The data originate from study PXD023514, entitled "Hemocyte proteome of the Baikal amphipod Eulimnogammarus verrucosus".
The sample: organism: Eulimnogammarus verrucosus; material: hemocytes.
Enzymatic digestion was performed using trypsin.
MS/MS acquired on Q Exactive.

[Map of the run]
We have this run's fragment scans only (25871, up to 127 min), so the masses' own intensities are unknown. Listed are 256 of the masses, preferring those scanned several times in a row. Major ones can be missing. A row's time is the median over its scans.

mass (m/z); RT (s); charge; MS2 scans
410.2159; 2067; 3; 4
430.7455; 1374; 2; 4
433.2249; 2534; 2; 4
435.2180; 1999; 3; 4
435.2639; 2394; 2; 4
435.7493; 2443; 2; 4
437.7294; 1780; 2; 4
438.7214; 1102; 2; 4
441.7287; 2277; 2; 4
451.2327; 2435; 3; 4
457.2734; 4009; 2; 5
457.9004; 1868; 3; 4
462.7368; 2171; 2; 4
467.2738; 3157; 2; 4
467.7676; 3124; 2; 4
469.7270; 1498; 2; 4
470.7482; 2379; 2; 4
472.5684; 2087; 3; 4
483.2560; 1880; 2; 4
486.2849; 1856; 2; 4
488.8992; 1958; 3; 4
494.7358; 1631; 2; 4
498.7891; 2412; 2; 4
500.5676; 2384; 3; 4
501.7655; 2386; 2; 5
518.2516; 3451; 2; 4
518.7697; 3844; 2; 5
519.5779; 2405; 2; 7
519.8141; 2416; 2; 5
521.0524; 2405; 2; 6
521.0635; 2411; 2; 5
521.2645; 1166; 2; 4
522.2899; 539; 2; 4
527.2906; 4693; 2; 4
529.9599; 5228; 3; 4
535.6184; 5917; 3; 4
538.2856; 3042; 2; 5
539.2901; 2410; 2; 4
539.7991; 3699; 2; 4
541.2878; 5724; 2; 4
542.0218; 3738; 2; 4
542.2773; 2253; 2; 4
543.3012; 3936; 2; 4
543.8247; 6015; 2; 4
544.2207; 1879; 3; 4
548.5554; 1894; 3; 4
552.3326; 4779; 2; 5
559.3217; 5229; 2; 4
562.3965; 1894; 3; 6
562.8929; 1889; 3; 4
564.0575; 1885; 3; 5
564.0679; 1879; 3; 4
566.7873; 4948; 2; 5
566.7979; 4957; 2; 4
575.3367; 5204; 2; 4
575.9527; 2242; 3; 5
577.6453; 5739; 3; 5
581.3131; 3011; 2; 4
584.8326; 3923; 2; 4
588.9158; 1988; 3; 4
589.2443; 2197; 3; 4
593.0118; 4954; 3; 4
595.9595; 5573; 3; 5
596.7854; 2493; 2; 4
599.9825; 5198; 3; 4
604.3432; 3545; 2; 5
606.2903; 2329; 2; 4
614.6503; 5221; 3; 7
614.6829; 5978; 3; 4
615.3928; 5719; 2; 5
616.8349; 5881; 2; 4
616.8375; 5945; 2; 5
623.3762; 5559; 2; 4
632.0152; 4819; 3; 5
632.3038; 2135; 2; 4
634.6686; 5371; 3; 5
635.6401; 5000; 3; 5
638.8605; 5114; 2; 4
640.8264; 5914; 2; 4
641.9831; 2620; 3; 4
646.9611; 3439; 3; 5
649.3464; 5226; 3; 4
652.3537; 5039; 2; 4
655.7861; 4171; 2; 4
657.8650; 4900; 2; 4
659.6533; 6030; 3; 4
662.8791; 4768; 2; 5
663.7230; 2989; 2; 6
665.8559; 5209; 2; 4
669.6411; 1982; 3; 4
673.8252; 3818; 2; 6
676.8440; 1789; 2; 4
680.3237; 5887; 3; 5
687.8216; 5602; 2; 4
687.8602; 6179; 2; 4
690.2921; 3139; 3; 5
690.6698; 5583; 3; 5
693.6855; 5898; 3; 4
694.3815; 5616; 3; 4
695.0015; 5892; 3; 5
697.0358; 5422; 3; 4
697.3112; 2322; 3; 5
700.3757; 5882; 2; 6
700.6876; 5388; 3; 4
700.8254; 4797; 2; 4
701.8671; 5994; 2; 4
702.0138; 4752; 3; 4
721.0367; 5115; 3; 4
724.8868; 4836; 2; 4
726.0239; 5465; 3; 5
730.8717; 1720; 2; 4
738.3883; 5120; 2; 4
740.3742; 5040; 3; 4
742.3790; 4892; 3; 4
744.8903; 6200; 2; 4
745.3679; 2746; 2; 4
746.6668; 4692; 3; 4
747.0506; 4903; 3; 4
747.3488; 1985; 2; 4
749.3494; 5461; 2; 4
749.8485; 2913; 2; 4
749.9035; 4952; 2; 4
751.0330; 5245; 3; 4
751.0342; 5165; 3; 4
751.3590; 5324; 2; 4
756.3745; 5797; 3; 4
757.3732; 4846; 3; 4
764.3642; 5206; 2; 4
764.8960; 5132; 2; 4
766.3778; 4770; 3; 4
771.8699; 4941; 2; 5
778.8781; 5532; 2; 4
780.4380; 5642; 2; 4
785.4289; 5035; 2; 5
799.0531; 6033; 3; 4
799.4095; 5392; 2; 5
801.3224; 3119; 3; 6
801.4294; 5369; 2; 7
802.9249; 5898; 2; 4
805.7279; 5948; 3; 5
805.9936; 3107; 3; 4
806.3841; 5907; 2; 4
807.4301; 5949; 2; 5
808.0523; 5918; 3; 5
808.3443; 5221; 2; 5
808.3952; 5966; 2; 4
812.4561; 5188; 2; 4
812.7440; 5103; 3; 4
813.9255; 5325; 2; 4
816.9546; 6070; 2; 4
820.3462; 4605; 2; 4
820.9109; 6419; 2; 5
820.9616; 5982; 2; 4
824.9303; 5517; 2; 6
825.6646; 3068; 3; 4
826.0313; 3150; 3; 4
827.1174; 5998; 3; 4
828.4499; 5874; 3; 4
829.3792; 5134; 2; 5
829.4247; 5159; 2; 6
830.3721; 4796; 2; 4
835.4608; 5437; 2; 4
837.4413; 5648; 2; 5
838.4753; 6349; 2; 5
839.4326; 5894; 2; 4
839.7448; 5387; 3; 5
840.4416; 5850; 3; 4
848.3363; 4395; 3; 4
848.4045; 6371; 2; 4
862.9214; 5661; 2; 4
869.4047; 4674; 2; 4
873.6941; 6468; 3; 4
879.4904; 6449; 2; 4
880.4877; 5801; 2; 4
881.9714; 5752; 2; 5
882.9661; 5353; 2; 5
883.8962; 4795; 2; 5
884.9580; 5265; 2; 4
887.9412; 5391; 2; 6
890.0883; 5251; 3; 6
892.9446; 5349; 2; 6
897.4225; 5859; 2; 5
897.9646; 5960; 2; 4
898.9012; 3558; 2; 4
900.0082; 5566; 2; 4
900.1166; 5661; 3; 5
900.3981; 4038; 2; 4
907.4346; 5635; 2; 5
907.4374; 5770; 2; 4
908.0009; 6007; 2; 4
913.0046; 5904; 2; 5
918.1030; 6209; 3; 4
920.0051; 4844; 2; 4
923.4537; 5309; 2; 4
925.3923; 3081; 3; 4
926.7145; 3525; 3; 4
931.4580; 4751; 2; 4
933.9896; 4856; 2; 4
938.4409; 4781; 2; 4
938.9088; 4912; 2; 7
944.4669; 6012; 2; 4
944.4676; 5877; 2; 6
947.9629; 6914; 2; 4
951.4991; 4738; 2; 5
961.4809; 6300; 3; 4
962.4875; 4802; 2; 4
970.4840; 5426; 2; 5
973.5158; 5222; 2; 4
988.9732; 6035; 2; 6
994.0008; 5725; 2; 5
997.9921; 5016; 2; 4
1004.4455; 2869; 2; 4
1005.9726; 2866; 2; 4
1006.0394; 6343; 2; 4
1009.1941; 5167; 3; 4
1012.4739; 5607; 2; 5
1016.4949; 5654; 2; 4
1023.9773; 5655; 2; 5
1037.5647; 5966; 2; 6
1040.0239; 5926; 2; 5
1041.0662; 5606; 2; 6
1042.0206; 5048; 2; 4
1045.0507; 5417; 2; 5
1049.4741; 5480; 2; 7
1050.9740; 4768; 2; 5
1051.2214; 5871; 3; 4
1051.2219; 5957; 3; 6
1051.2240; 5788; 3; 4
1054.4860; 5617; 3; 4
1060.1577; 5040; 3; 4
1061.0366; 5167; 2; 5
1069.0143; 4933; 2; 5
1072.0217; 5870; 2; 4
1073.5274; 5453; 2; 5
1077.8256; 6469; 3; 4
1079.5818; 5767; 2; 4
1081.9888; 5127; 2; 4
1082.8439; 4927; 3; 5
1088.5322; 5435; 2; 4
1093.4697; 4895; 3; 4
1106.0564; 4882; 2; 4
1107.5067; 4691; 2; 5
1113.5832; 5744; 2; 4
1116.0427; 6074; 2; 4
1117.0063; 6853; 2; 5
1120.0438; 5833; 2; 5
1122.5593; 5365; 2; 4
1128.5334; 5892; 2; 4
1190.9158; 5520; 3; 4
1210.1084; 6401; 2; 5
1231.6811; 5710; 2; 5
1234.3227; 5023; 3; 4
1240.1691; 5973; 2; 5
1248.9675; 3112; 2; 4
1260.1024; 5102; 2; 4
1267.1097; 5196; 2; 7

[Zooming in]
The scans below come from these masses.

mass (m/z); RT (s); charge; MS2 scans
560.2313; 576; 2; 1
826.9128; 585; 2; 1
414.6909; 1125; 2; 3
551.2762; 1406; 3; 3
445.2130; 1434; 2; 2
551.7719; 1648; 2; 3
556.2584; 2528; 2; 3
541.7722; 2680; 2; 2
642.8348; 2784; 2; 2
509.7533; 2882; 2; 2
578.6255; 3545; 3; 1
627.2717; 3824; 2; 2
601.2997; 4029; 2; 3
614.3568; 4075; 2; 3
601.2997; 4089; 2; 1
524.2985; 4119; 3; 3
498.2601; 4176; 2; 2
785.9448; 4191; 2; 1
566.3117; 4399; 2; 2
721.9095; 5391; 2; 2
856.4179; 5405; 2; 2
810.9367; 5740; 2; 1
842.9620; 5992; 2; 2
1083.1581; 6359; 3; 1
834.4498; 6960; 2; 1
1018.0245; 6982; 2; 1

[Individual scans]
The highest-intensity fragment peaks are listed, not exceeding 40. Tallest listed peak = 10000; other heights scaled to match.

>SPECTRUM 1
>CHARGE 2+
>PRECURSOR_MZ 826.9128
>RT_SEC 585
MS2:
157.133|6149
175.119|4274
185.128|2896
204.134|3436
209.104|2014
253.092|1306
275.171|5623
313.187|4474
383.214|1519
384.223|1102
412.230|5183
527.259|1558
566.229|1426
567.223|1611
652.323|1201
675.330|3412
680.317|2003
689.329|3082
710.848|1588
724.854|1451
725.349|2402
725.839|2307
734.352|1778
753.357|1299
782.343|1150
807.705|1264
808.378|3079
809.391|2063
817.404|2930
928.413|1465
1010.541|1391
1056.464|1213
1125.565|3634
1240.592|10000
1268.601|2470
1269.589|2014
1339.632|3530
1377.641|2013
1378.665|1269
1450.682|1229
Leading candidate: AIQAGNGIRDEDHAGK picked at isotope +1
P(correct): 99%
Ions assigned:
* 204.134 = y2
* 275.171 = y3
* 412.230 = y4
* 527.259 = y5
* 1268.601 = y12
* 1339.632 = y13
* 734.352 = y14++
* 185.128 = b2
* 313.187 = b3
* 384.223 = b4
* 1125.565 = b11
* 1240.592 = b12
* 1377.641 = b13
* 689.329 = b13++
* 724.854 = b14++
* 753.357 = b15++
* 725.349 = y14-H2O++
* 725.839 = y14-NH3++
* 680.317 = b13-H2O++
* 157.133 = a2
* 817.404 = prec-H2O++
* 209.104 = int. HA
* 253.092 = int. DH

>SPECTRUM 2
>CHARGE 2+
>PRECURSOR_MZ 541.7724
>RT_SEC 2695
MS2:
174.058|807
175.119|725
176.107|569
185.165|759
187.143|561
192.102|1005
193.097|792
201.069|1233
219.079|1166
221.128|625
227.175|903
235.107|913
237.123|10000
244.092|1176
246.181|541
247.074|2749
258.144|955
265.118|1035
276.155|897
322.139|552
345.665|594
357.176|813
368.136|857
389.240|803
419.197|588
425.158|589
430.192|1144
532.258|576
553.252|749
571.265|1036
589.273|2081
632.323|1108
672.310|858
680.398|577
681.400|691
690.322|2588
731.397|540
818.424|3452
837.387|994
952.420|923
Leading candidate: TYSVNELEK
P(correct): 99%
Ions assigned:
* 276.155 = y2
* 389.240 = y3
* 632.323 = y5
* 731.397 = y6
* 818.424 = y7
* 265.118 = b2
* 258.144 = y2-H2O
* 237.123 = a2
* 357.176 = int. NEL
* 430.192 = int. SVNE

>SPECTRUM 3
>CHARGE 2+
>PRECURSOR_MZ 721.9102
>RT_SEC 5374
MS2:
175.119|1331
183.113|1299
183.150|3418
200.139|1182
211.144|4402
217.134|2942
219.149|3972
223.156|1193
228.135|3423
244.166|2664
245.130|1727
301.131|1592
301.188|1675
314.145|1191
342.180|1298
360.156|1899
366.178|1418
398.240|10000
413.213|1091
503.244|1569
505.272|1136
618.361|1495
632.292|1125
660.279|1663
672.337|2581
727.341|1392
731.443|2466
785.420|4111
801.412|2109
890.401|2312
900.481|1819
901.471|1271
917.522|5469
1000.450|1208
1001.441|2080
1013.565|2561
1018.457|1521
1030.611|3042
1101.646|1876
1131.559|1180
Leading candidate: VNQAIWLLTTGAR
P(correct): 99%
Ions assigned:
* 175.119 = y1
* 505.272 = y5
* 618.361 = y6
* 731.443 = y7
* 917.522 = y8
* 1030.611 = y9
* 1101.646 = y10
* 342.180 = b3
* 413.213 = b4
* 900.481 = y8-NH3
* 1013.565 = y9-NH3
* 314.145 = int. NQA

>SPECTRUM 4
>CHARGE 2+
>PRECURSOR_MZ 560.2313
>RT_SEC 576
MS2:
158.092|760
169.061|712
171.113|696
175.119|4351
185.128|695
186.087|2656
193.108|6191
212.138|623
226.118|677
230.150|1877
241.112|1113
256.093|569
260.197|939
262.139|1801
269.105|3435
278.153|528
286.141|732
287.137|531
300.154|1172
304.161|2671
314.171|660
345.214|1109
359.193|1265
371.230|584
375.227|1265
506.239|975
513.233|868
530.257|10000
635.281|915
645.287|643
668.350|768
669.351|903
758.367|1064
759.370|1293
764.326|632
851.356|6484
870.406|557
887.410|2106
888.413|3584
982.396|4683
Leading candidate: HMSEEMAER
P(correct): 99%
Ions assigned:
* 175.119 = y1
* 304.161 = y2
* 506.239 = y4
* 635.281 = y5
* 764.326 = y6
* 851.356 = y7
* 982.396 = y8
* 269.105 = b2
* 158.092 = y1-NH3
* 287.137 = y2-NH3
* 241.112 = a2

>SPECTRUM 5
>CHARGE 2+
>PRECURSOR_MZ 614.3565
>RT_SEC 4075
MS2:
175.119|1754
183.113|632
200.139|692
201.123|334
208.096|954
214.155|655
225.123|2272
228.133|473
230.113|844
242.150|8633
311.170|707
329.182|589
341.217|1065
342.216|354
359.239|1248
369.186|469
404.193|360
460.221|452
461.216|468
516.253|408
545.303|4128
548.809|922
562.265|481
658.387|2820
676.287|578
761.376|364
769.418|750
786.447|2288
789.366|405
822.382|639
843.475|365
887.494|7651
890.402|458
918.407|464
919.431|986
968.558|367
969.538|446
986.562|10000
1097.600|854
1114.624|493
Leading candidate: IQVTQIGEALR
P(correct): 99%
Ions assigned:
* 175.119 = y1
* 359.239 = y3
* 545.303 = y5
* 658.387 = y6
* 786.447 = y7
* 887.494 = y8
* 986.562 = y9
* 1114.624 = y10
* 242.150 = b2
* 341.217 = b3
* 342.216 = y3-NH3
* 769.418 = y7-NH3
* 968.558 = y9-H2O
* 969.538 = y9-NH3
* 1097.600 = y10-NH3
* 548.809 = y10-H2O++
* 225.123 = b2-NH3
* 214.155 = a2
* 183.113 = int. VT-H2O
* 200.139 = int. QV-CO
* 201.123 = int. VT
* 228.133 = int. QV
* 230.113 = int. TQ
* 311.170 = int. QVT-H2O
* 329.182 = int. QVT

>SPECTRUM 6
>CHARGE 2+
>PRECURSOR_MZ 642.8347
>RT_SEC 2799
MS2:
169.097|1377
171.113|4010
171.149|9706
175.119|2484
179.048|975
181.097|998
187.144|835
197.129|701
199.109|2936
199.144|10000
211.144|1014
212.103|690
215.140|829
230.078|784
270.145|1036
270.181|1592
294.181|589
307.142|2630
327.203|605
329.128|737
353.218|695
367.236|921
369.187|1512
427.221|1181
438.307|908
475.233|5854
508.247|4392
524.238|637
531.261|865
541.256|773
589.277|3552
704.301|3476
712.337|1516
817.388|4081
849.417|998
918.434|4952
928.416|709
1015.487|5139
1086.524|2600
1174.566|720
Leading candidate: VVAPTLDNPAC[Carbamidomethyl]K
P(correct): 99%
Ions assigned:
* 307.142 = y2
* 475.233 = y4
* 589.277 = y5
* 704.301 = y6
* 817.388 = y7
* 918.434 = y8
* 1015.487 = y9
* 508.247 = y9++
* 1086.524 = y10
* 199.144 = b2
* 270.181 = b3
* 367.236 = b4
* 171.149 = a2
* 169.097 = int. AP
* 171.113 = int. VA
* 181.097 = int. PT-H2O
* 187.144 = int. TL-CO
* 197.129 = int. TL-H2O
* 199.109 = int. PT
* 212.103 = int. NP
* 215.140 = int. TL
* 230.078 = int. DN
* 270.145 = int. APT
* 329.128 = int. PAC[Carbamidomethyl]
* 427.221 = int. PTLD

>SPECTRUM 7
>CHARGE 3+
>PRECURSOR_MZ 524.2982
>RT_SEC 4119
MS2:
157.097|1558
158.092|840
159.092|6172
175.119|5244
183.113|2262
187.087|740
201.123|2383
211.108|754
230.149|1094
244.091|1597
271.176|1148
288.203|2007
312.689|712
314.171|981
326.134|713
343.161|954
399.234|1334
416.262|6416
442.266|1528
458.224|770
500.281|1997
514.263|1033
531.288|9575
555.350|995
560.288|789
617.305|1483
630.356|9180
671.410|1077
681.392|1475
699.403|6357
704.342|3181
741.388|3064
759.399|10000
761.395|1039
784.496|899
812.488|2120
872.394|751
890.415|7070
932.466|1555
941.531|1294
Leading candidate: KLAELSGIEVDQIR
P(correct): 99%
Ions assigned:
* 175.119 = y1
* 288.203 = y2
* 416.262 = y3
* 531.288 = y4
* 630.356 = y5
* 759.399 = y6
* 442.266 = b4
* 555.350 = b5
* 699.403 = b7
* 812.488 = b8
* 941.531 = b9
* 158.092 = y1-NH3
* 271.176 = y2-NH3
* 399.234 = y3-NH3
* 514.263 = y4-NH3
* 741.388 = y6-H2O
* 312.689 = b6-H2O++
* 681.392 = b7-H2O
* 671.410 = a7
* 784.496 = a8
* 183.113 = int. LS-H2O
* 201.123 = int. LS
* 244.091 = int. DQ
* 314.171 = int. LAE
* 343.161 = int. VDQ

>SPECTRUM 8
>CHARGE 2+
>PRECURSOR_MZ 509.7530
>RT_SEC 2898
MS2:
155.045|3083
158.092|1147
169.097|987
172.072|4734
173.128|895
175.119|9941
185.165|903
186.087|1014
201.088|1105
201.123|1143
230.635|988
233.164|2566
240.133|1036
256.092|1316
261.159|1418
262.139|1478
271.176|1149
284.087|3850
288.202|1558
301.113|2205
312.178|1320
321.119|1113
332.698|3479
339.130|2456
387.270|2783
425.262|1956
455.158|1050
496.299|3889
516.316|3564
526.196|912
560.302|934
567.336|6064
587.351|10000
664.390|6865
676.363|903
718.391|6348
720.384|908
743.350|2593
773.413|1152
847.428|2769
Leading candidate: GNEMAEVLR
P(correct): 99%
Ions assigned:
* 175.119 = y1
* 288.202 = y2
* 387.270 = y3
* 516.316 = y4
* 587.351 = y5
* 718.391 = y6
* 847.428 = y7
* 172.072 = b2
* 301.113 = b3
* 158.092 = y1-NH3
* 271.176 = y2-NH3
* 155.045 = b2-NH3
* 284.087 = b3-NH3
* 201.088 = int. AE

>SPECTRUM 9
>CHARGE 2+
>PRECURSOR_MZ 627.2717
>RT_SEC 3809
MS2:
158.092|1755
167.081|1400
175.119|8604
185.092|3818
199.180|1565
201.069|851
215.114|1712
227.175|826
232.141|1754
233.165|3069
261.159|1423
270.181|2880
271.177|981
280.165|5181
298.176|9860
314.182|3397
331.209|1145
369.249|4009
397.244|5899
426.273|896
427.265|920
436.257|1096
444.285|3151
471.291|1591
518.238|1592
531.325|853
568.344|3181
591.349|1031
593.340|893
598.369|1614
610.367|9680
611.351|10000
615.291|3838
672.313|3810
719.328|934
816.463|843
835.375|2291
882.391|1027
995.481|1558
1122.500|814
Leading candidate: MDDEGDFPSLK
P(correct): 90%
Ions assigned:
* 444.285 = y4
* 591.349 = y5
* 1122.500 = y10
* 426.273 = y4-H2O

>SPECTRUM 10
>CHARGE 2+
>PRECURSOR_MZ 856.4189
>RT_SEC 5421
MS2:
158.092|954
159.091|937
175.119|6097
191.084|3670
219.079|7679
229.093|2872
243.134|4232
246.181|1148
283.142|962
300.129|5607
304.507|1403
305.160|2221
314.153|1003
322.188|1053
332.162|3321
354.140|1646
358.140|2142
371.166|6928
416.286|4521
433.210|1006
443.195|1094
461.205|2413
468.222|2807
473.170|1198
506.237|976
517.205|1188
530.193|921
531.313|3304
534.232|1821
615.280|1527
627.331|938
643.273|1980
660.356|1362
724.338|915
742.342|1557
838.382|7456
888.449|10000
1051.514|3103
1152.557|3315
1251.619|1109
Leading candidate: SMLEVTYPMEN[Deamidated]GIVK
P(correct): 99%
Ions assigned:
* 246.181 = y2
* 416.286 = y4
* 531.313 = y5
* 660.356 = y6
* 888.449 = y8
* 1051.514 = y9
* 1152.557 = y10
* 1251.619 = y11
* 219.079 = b2
* 332.162 = b3
* 461.205 = b4
* 314.153 = b3-H2O
* 443.195 = b4-H2O
* 191.084 = a2
* 433.210 = a4
* 243.134 = int. LE
* 358.140 = int. PME
* 473.170 = int. PMEN[Deamidated]
* 530.193 = int. PMEN[Deamidated]G
* 643.273 = int. PMEN[Deamidated]GI

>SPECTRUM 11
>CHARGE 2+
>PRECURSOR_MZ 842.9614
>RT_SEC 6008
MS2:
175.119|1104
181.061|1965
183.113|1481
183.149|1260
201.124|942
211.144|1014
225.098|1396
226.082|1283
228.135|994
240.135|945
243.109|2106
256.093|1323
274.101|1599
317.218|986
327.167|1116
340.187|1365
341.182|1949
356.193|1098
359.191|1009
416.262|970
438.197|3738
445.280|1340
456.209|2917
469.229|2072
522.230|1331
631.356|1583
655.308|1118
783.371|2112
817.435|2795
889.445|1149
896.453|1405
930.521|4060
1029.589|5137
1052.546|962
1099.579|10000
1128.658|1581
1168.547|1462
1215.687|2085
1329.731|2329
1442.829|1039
Leading candidate: QNLNSVVIC[Carbamidomethyl]LQALGR
P(correct): 99%
Ions assigned:
* 175.119 = y1
* 416.262 = y4
* 817.435 = y7
* 930.521 = y8
* 1029.589 = y9
* 1128.658 = y10
* 1215.687 = y11
* 1329.731 = y12
* 243.109 = b2
* 356.193 = b3
* 225.098 = b2-H2O
* 226.082 = b2-NH3

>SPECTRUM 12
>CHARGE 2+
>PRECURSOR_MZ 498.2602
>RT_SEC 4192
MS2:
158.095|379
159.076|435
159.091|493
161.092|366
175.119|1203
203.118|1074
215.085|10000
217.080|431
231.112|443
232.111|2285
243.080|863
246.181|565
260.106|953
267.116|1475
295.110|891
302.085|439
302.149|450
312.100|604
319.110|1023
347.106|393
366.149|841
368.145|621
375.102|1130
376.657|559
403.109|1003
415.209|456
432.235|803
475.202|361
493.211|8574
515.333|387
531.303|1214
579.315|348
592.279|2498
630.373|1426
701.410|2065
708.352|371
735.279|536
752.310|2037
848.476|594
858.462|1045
Leading candidate: MYAVVWAR
P(correct): 99%
Ions assigned:
* 175.119 = y1
* 432.235 = y3
* 531.303 = y4
* 630.373 = y5
* 701.410 = y6
* 295.110 = b2
* 366.149 = b3
* 158.095 = y1-NH3
* 415.209 = y3-NH3
* 267.116 = a2
* 159.091 = imm. W

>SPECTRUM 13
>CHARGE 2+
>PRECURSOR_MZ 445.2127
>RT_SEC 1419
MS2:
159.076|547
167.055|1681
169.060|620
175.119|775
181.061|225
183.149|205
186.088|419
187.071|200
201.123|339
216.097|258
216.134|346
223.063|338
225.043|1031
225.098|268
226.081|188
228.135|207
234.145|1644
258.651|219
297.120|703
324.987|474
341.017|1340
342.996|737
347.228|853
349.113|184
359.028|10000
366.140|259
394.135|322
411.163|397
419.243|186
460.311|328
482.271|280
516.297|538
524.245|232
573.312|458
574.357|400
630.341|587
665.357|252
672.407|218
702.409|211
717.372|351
Leading candidate: GDSGGPLMR
P(correct): 90%
Ions assigned:
* 175.119 = y1
* 419.243 = y3
* 516.297 = y4
* 258.651 = y4++
* 573.312 = y5
* 630.341 = y6
* 717.372 = y7

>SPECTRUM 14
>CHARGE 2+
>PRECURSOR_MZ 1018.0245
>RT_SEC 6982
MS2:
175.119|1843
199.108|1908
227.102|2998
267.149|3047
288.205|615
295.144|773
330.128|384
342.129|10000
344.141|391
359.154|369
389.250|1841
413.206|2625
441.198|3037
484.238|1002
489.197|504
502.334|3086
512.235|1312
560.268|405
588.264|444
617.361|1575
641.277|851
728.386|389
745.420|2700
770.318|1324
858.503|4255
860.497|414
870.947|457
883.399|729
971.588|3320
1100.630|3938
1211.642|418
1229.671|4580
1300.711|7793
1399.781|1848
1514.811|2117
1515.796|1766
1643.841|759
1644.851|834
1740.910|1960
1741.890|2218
Leading candidate: FFPEDVAEEIIQDITLR
P(correct): 99%
Ions assigned:
* 175.119 = y1
* 288.205 = y2
* 389.250 = y3
* 502.334 = y4
* 617.361 = y5
* 745.420 = y6
* 858.503 = y7
* 971.588 = y8
* 1100.630 = y9
* 1229.671 = y10
* 1300.711 = y11
* 1399.781 = y12
* 1514.811 = y13
* 1643.841 = y14
* 1740.910 = y15
* 870.947 = y15++
* 295.144 = b2
* 728.386 = y6-NH3
* 267.149 = a2
* 199.108 = int. PE-CO
* 227.102 = int. PE
* 330.128 = int. AEE
* 342.129 = int. PED
* 441.198 = int. PEDV
* 489.197 = int. FPED
* 512.235 = int. PEDVA
* 641.277 = int. PEDVAE
* 1644.851 = y14 13C

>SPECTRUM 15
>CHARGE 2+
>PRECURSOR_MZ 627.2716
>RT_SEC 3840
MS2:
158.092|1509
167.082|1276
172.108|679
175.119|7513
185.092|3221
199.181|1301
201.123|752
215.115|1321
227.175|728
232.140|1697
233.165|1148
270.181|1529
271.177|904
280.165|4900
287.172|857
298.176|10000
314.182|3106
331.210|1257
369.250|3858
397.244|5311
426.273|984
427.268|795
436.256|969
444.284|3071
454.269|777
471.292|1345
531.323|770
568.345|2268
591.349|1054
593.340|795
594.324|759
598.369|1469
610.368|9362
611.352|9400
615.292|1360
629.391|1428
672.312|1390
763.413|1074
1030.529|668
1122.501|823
Same precursor as scan 9. Shared peaks include scan 9's y4, y5 and y10.
Leading candidate: MDDEGDFPSLK
P(correct): 90%
Ions assigned:
* 444.284 = y4
* 591.349 = y5
* 763.413 = y7
* 1122.501 = y10
* 426.273 = y4-H2O
* 287.172 = y5-H2O++

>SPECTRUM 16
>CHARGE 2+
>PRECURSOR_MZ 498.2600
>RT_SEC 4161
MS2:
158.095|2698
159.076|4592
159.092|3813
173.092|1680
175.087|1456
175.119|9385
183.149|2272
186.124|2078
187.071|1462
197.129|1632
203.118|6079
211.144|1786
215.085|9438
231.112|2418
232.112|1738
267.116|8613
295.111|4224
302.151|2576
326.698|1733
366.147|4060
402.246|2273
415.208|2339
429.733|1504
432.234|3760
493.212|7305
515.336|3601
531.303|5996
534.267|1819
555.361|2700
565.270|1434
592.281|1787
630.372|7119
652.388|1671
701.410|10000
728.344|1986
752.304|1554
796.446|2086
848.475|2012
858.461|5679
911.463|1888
Same precursor as scan 12. The peaks in common include scan 12's b2, b3, y1, y3, y4, y5 and y6.
Leading candidate: MYAVVWAR
P(correct): 99%
Ions assigned:
* 175.119 = y1
* 432.234 = y3
* 531.303 = y4
* 630.372 = y5
* 701.410 = y6
* 295.111 = b2
* 366.147 = b3
* 158.095 = y1-NH3
* 415.208 = y3-NH3
* 267.116 = a2
* 159.092 = imm. W

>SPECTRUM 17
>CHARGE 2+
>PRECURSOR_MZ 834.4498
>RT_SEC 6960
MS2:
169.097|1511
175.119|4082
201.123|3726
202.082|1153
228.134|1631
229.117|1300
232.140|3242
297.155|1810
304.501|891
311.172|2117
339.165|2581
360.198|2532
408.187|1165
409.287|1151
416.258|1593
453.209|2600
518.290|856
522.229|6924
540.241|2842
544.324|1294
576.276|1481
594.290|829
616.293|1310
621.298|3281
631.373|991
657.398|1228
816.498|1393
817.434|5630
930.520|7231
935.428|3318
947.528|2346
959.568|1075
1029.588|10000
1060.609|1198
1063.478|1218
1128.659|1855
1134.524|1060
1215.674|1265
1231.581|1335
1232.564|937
Against scan 11, this peptide measures about 17.02 Da lighter. Recurring here: that scan's y1, y4, y7, y8, y9, y10 and y11. Moved by the same mass: scan 11's b3 to 339.165.
Leading candidate: [Gln->pyro-Glu]-QNLNSVVIC[Carbamidomethyl]LQALGR
P(correct): 99%
Ions assigned:
* 175.119 = y1
* 232.140 = y2
* 416.258 = y4
* 544.324 = y5
* 657.398 = y6
* 817.434 = y7
* 930.520 = y8
* 1029.588 = y9
* 1128.659 = y10
* 1215.674 = y11
* 339.165 = b3
* 453.209 = b4
* 540.241 = b5
* 522.229 = b5-H2O
* 621.298 = b6-H2O
* 311.172 = a3
* 202.082 = int. NS
* 228.134 = int. NL

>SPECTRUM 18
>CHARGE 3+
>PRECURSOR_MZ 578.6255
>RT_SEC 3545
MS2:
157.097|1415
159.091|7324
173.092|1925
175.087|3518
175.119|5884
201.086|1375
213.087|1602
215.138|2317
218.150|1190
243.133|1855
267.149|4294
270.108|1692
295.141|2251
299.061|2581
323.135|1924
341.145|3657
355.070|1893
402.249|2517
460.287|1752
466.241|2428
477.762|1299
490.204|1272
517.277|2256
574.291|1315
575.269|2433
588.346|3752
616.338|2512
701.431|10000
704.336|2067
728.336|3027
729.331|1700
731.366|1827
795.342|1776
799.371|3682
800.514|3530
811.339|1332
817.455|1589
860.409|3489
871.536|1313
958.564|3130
Leading candidate: KLELEANHAFDQYR
P(correct): 90%
Ions assigned:
* 175.119 = y1
* 466.241 = y3
* 728.336 = y5
* 799.371 = y6

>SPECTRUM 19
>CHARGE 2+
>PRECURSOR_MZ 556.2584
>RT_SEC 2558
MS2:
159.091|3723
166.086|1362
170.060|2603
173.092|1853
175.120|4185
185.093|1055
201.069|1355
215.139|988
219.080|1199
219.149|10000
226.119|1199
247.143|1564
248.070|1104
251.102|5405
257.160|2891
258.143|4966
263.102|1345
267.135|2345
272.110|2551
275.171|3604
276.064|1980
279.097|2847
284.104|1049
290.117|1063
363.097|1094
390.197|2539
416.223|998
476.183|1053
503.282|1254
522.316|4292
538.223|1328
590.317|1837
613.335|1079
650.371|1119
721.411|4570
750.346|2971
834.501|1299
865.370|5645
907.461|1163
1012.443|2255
Leading candidate: VFDC[Carbamidomethyl]SLDQK
P(correct): 99%
Ions assigned:
* 275.171 = y2
* 390.197 = y3
* 503.282 = y4
* 590.317 = y5
* 750.346 = y6
* 865.370 = y7
* 1012.443 = y8
* 247.143 = b2
* 257.160 = y2-H2O
* 258.143 = y2-NH3
* 219.149 = a2
* 363.097 = int. DC[Carbamidomethyl]S
* 476.183 = int. DC[Carbamidomethyl]SL

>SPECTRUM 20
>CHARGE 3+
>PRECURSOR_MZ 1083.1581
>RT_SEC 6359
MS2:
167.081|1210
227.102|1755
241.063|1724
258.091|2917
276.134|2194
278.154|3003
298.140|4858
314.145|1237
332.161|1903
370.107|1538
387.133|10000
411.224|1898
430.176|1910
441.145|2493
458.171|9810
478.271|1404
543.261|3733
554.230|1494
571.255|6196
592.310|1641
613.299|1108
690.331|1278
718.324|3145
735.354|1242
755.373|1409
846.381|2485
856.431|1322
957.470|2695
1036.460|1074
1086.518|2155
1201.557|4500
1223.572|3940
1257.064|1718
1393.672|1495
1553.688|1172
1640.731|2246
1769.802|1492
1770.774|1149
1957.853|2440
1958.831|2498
Leading candidate: C[Carbamidomethyl]PEALFQPSFLGMESC[Carbamidomethyl]GLHETTYNSIMK
P(correct): 70%
Lower-ranked matches: C[Carbamidomethyl]PEALFQPSFLGM[Oxidation]EAC[Carbamidomethyl]GIHETTYNSIMK, 30%
Ions assigned, taking the likeliest candidate:
* 278.154 = y2
* 478.271 = y4
* 592.310 = y5
* 755.373 = y6
* 856.431 = y7
* 957.470 = y8
* 1086.518 = y9
* 1223.572 = y10
* 1393.672 = y12
* 1553.688 = y13
* 1640.731 = y14
* 1769.802 = y15
* 1957.853 = y17
* 1201.557 = y21++
* 258.091 = b2
* 387.133 = b3
* 458.171 = b4
* 571.255 = b5
* 718.324 = b6
* 846.381 = b7
* 1257.064 = y22-NH3++
* 430.176 = a4
* 543.261 = a5
* 690.331 = a6
* 227.102 = int. PE
* 276.134 = int. FQ
* 298.140 = int. PEA
* 332.161 = int. PSF
* 411.224 = int. PEAL

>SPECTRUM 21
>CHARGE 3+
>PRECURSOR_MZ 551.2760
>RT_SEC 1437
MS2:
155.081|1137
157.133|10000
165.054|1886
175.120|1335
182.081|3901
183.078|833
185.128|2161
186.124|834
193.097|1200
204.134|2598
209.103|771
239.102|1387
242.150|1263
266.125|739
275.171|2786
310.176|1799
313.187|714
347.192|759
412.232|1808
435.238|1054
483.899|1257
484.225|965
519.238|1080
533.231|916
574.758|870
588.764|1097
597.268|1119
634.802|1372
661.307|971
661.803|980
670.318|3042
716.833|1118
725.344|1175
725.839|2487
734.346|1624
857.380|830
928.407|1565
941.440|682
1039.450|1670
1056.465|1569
Leading candidate: AIQAGNGIRDEDHAGK
P(correct): 90%
Ions assigned:
* 204.134 = y2
* 275.171 = y3
* 412.232 = y4
* 634.802 = y12++
* 670.318 = y13++
* 734.346 = y14++
* 185.128 = b2
* 313.187 = b3
* 186.124 = y2-H2O
* 661.307 = y13-H2O++
* 661.803 = y13-NH3++
* 725.344 = y14-H2O++
* 725.839 = y14-NH3++
* 157.133 = a2
* 209.103 = int. HA
* 242.150 = int. IQ
* 266.125 = int. HAG

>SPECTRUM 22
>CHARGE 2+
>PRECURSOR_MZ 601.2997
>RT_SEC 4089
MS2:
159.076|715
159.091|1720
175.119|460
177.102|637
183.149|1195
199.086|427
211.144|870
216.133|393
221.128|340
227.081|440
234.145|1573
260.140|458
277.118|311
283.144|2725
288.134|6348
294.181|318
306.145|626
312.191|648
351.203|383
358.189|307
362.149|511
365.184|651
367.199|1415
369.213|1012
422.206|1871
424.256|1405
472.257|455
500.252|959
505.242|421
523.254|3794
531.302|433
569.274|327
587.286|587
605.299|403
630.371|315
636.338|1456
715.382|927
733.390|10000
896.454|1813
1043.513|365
Leading candidate: GTFYPLTGM[Oxidation]AK
P(correct): 99%
Ions assigned:
* 365.184 = y3
* 422.206 = y4
* 523.254 = y5
* 636.338 = y6
* 733.390 = y7
* 367.199 = y7++
* 896.454 = y8
* 1043.513 = y9
* 159.076 = b2
* 306.145 = b3
* 505.242 = y5-H2O
* 715.382 = y7-H2O
* 288.134 = b3-H2O
* 183.149 = int. PL-CO
* 211.144 = int. PL
* 294.181 = int. PLT-H2O
* 312.191 = int. PLT
* 369.213 = int. PLTG
* 587.286 = int. PLTGM[Oxidation]A

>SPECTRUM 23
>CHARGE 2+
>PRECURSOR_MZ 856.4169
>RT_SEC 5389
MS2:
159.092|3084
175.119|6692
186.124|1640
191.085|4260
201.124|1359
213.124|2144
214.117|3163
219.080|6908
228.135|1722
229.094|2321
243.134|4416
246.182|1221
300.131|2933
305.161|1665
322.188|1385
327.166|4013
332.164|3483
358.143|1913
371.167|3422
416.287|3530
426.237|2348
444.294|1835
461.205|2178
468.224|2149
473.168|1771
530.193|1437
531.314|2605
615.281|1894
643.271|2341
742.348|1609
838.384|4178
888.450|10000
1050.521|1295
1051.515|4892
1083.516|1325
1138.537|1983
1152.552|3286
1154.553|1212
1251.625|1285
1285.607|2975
Same precursor as scan 10. The peaks in common include that scan's b4, y2, y4, y5, y8, y9, y10 and y11.
Leading candidate: SMLEVTYPMEN[Deamidated]GIVK
P(correct): 99%
Ions assigned:
* 246.182 = y2
* 416.287 = y4
* 531.314 = y5
* 888.450 = y8
* 1051.515 = y9
* 1152.552 = y10
* 1251.625 = y11
* 219.080 = b2
* 332.164 = b3
* 461.205 = b4
* 191.085 = a2
* 358.143 = int. PME
* 473.168 = int. PMEN[Deamidated]
* 530.193 = int. PMEN[Deamidated]G
* 643.271 = int. PMEN[Deamidated]GI

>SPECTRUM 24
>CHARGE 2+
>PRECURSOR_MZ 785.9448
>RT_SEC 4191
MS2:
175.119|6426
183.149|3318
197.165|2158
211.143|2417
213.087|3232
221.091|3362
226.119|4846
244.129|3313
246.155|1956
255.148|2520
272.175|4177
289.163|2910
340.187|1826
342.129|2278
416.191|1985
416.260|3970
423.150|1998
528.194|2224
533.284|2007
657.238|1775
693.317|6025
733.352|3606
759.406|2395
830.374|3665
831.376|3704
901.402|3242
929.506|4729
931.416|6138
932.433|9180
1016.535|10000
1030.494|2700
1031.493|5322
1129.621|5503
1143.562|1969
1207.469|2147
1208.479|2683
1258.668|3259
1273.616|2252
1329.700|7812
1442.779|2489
Same neutral mass as scan 7, in a different charge state. Recurring here: that scan's y1, y3 and y6.
Leading candidate: KLAELSGIEVDQIR
P(correct): 99%
Ions assigned:
* 175.119 = y1
* 416.260 = y3
* 759.406 = y6
* 929.506 = y8
* 1016.535 = y9
* 1129.621 = y10
* 1258.668 = y11
* 1329.700 = y12
* 1442.779 = y13

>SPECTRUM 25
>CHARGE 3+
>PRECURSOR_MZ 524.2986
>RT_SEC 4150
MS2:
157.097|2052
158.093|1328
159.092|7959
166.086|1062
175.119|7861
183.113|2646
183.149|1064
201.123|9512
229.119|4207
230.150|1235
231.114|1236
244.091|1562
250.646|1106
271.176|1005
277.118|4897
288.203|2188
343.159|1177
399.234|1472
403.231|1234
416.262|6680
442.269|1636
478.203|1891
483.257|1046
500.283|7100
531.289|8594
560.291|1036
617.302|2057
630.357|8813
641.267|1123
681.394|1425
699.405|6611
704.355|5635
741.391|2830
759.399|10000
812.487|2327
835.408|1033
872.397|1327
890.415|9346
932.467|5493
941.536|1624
The same neutral mass as scan 24, in a different charge state. Recurring here: scan 24's y1, y3 and y6.
Leading candidate: KLAELSGIEVDQIR
P(correct): 99%
Ions assigned:
* 175.119 = y1
* 288.203 = y2
* 416.262 = y3
* 531.289 = y4
* 630.357 = y5
* 759.399 = y6
* 442.269 = b4
* 699.405 = b7
* 812.487 = b8
* 941.536 = b9
* 158.093 = y1-NH3
* 271.176 = y2-NH3
* 399.234 = y3-NH3
* 741.391 = y6-H2O
* 681.394 = b7-H2O
* 183.113 = int. LS-H2O
* 201.123 = int. LS
* 229.119 = int. EV
* 244.091 = int. DQ
* 343.159 = int. VDQ

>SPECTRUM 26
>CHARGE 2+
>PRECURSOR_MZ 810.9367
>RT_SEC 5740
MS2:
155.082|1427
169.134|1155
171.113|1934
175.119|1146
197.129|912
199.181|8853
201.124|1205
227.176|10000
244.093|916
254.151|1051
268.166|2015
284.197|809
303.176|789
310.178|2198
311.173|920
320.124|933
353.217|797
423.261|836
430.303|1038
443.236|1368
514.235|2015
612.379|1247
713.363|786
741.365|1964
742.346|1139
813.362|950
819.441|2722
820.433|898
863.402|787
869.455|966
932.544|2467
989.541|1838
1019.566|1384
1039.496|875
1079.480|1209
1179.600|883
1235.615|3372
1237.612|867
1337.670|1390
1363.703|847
Leading candidate: AVISAC[Carbamidomethyl]SPYLEGLLK
P(correct): 90%
Ions assigned:
* 430.303 = y4
* 932.544 = y8
* 1019.566 = y9
* 1179.600 = y10
* 1337.670 = y12
* 171.113 = b2
* 284.197 = b3
* 353.217 = b4-H2O

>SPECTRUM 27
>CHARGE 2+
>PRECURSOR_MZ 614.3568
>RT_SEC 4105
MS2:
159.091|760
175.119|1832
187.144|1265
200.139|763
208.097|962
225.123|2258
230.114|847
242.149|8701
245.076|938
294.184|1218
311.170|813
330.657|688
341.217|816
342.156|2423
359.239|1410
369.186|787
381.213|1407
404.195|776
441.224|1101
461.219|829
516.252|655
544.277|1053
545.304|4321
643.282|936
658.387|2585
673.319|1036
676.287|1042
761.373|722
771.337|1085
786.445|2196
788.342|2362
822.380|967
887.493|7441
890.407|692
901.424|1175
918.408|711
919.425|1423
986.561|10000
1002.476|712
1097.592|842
Same precursor as scan 5. Recurring here: scan 5's b3, y1, y3, y5, y6, y7, y8 and y9.
Leading candidate: IQVTQIGEALR
P(correct): 99%
Ions assigned:
* 175.119 = y1
* 359.239 = y3
* 545.304 = y5
* 658.387 = y6
* 786.445 = y7
* 887.493 = y8
* 986.561 = y9
* 242.149 = b2
* 341.217 = b3
* 1097.592 = y10-NH3
* 225.123 = b2-NH3
* 230.114 = int. TQ

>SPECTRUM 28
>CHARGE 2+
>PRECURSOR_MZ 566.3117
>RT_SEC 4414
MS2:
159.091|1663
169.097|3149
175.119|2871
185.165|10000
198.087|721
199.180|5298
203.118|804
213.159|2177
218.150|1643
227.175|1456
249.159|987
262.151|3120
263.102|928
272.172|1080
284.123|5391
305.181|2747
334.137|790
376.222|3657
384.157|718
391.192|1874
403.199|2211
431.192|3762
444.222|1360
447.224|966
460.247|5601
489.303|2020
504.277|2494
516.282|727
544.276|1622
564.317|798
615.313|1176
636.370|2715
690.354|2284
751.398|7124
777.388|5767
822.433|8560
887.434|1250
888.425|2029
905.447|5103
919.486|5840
Leading candidate: LLQSWLESR
P(correct): 99%
Ions assigned:
* 175.119 = y1
* 262.151 = y2
* 391.192 = y3
* 504.277 = y4
* 690.354 = y5
* 777.388 = y6
* 905.447 = y7
* 227.175 = b2
* 887.434 = y7-H2O
* 888.425 = y7-NH3
* 444.222 = y7-H2O++
* 199.180 = a2
* 159.091 = imm. W

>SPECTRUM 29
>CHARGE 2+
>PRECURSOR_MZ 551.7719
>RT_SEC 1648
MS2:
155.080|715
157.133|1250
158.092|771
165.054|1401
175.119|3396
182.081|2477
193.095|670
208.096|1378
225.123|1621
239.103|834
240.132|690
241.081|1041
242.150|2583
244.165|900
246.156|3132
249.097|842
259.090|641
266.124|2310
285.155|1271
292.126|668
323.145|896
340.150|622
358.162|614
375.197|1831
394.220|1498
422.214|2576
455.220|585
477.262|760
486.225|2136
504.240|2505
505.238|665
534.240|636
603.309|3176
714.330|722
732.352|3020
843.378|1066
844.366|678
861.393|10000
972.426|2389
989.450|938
Leading candidate: LQEEVEEAR
P(correct): 99%
Ions assigned:
* 175.119 = y1
* 246.156 = y2
* 375.197 = y3
* 504.240 = y4
* 603.309 = y5
* 732.352 = y6
* 861.393 = y7
* 989.450 = y8
* 242.150 = b2
* 158.092 = y1-NH3
* 486.225 = y4-H2O
* 358.162 = y6-NH3++
* 843.378 = y7-H2O
* 844.366 = y7-NH3
* 972.426 = y8-NH3
* 225.123 = b2-NH3
* 241.081 = int. EE-H2O
* 259.090 = int. EE

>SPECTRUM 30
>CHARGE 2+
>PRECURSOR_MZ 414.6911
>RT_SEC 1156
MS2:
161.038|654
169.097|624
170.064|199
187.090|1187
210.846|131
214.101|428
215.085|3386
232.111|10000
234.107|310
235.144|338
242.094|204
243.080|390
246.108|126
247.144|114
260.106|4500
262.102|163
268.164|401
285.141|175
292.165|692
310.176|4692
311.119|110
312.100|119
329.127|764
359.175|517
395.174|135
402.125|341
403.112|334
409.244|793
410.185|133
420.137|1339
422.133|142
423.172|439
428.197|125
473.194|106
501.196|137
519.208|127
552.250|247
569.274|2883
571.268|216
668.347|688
Leading candidate: no reliable match

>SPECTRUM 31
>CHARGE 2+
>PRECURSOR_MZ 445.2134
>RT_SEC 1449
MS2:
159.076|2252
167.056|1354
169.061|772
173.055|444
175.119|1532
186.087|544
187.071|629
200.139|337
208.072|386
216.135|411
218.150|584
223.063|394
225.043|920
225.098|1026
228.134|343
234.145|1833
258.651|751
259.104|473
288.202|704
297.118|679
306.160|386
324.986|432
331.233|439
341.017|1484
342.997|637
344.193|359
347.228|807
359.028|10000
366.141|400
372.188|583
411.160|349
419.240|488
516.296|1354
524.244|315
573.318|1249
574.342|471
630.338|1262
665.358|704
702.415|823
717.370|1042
The same precursor as scan 13. Shared peaks include that scan's y1, y3, y4, y4++, y5, y6 and y7.
Leading candidate: GDSGGPLMR
P(correct): 99%
Ions assigned:
* 175.119 = y1
* 306.160 = y2
* 419.240 = y3
* 516.296 = y4
* 258.651 = y4++
* 573.318 = y5
* 630.338 = y6
* 717.370 = y7
* 173.055 = b2

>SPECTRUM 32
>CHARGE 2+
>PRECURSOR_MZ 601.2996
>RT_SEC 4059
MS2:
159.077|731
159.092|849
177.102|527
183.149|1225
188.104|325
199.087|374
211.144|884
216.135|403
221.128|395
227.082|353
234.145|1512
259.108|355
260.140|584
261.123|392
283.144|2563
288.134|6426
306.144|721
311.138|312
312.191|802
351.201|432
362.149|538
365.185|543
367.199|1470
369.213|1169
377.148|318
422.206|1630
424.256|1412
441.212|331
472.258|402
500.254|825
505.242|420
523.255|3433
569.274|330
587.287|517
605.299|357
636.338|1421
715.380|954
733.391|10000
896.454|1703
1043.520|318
Same precursor as scan 22. Recurring here: that scan's y3, y4, y5, y6, y7, y7++, y8 and y9.
Leading candidate: GTFYPLTGM[Oxidation]AK
P(correct): 99%
Ions assigned:
* 365.185 = y3
* 422.206 = y4
* 523.255 = y5
* 636.338 = y6
* 733.391 = y7
* 367.199 = y7++
* 896.454 = y8
* 1043.520 = y9
* 159.077 = b2
* 306.144 = b3
* 505.242 = y5-H2O
* 715.380 = y7-H2O
* 288.134 = b3-H2O
* 183.149 = int. PL-CO
* 211.144 = int. PL
* 261.123 = int. YP
* 283.144 = int. FY-CO
* 311.138 = int. FY
* 312.191 = int. PLT
* 369.213 = int. PLTG
* 377.148 = int. TGM[Oxidation]A
* 587.287 = int. PLTGM[Oxidation]A

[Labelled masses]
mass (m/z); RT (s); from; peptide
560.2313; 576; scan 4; HMSEEMAER
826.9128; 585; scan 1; AIQAGNGIRDEDHAGK picked at isotope +1
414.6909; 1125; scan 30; not assigned
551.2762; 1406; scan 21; AIQAGNGIRDEDHAGK
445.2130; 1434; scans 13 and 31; GDSGGPLMR
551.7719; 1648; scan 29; LQEEVEEAR
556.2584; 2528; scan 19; VFDC[Carbamidomethyl]SLDQK
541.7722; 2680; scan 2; TYSVNELEK
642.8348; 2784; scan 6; VVAPTLDNPAC[Carbamidomethyl]K
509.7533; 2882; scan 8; GNEMAEVLR
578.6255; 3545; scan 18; KLELEANHAFDQYR
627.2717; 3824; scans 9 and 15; MDDEGDFPSLK
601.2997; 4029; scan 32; GTFYPLTGM[Oxidation]AK
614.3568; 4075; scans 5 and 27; IQVTQIGEALR
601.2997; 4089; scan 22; GTFYPLTGM[Oxidation]AK
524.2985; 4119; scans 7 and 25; KLAELSGIEVDQIR
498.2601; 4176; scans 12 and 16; MYAVVWAR
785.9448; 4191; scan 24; KLAELSGIEVDQIR
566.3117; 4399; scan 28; LLQSWLESR
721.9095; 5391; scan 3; VNQAIWLLTTGAR
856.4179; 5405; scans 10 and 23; SMLEVTYPMEN[Deamidated]GIVK
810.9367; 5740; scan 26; AVISAC[Carbamidomethyl]SPYLEGLLK
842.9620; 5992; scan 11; QNLNSVVIC[Carbamidomethyl]LQALGR
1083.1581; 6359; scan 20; C[Carbamidomethyl]PEALFQPSFLGMESC[Carbamidomethyl]GLHETTYNSIMK (uncertain)
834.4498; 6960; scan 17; [Gln->pyro-Glu]-QNLNSVVIC[Carbamidomethyl]LQALGR
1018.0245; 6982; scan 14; FFPEDVAEEIIQDITLR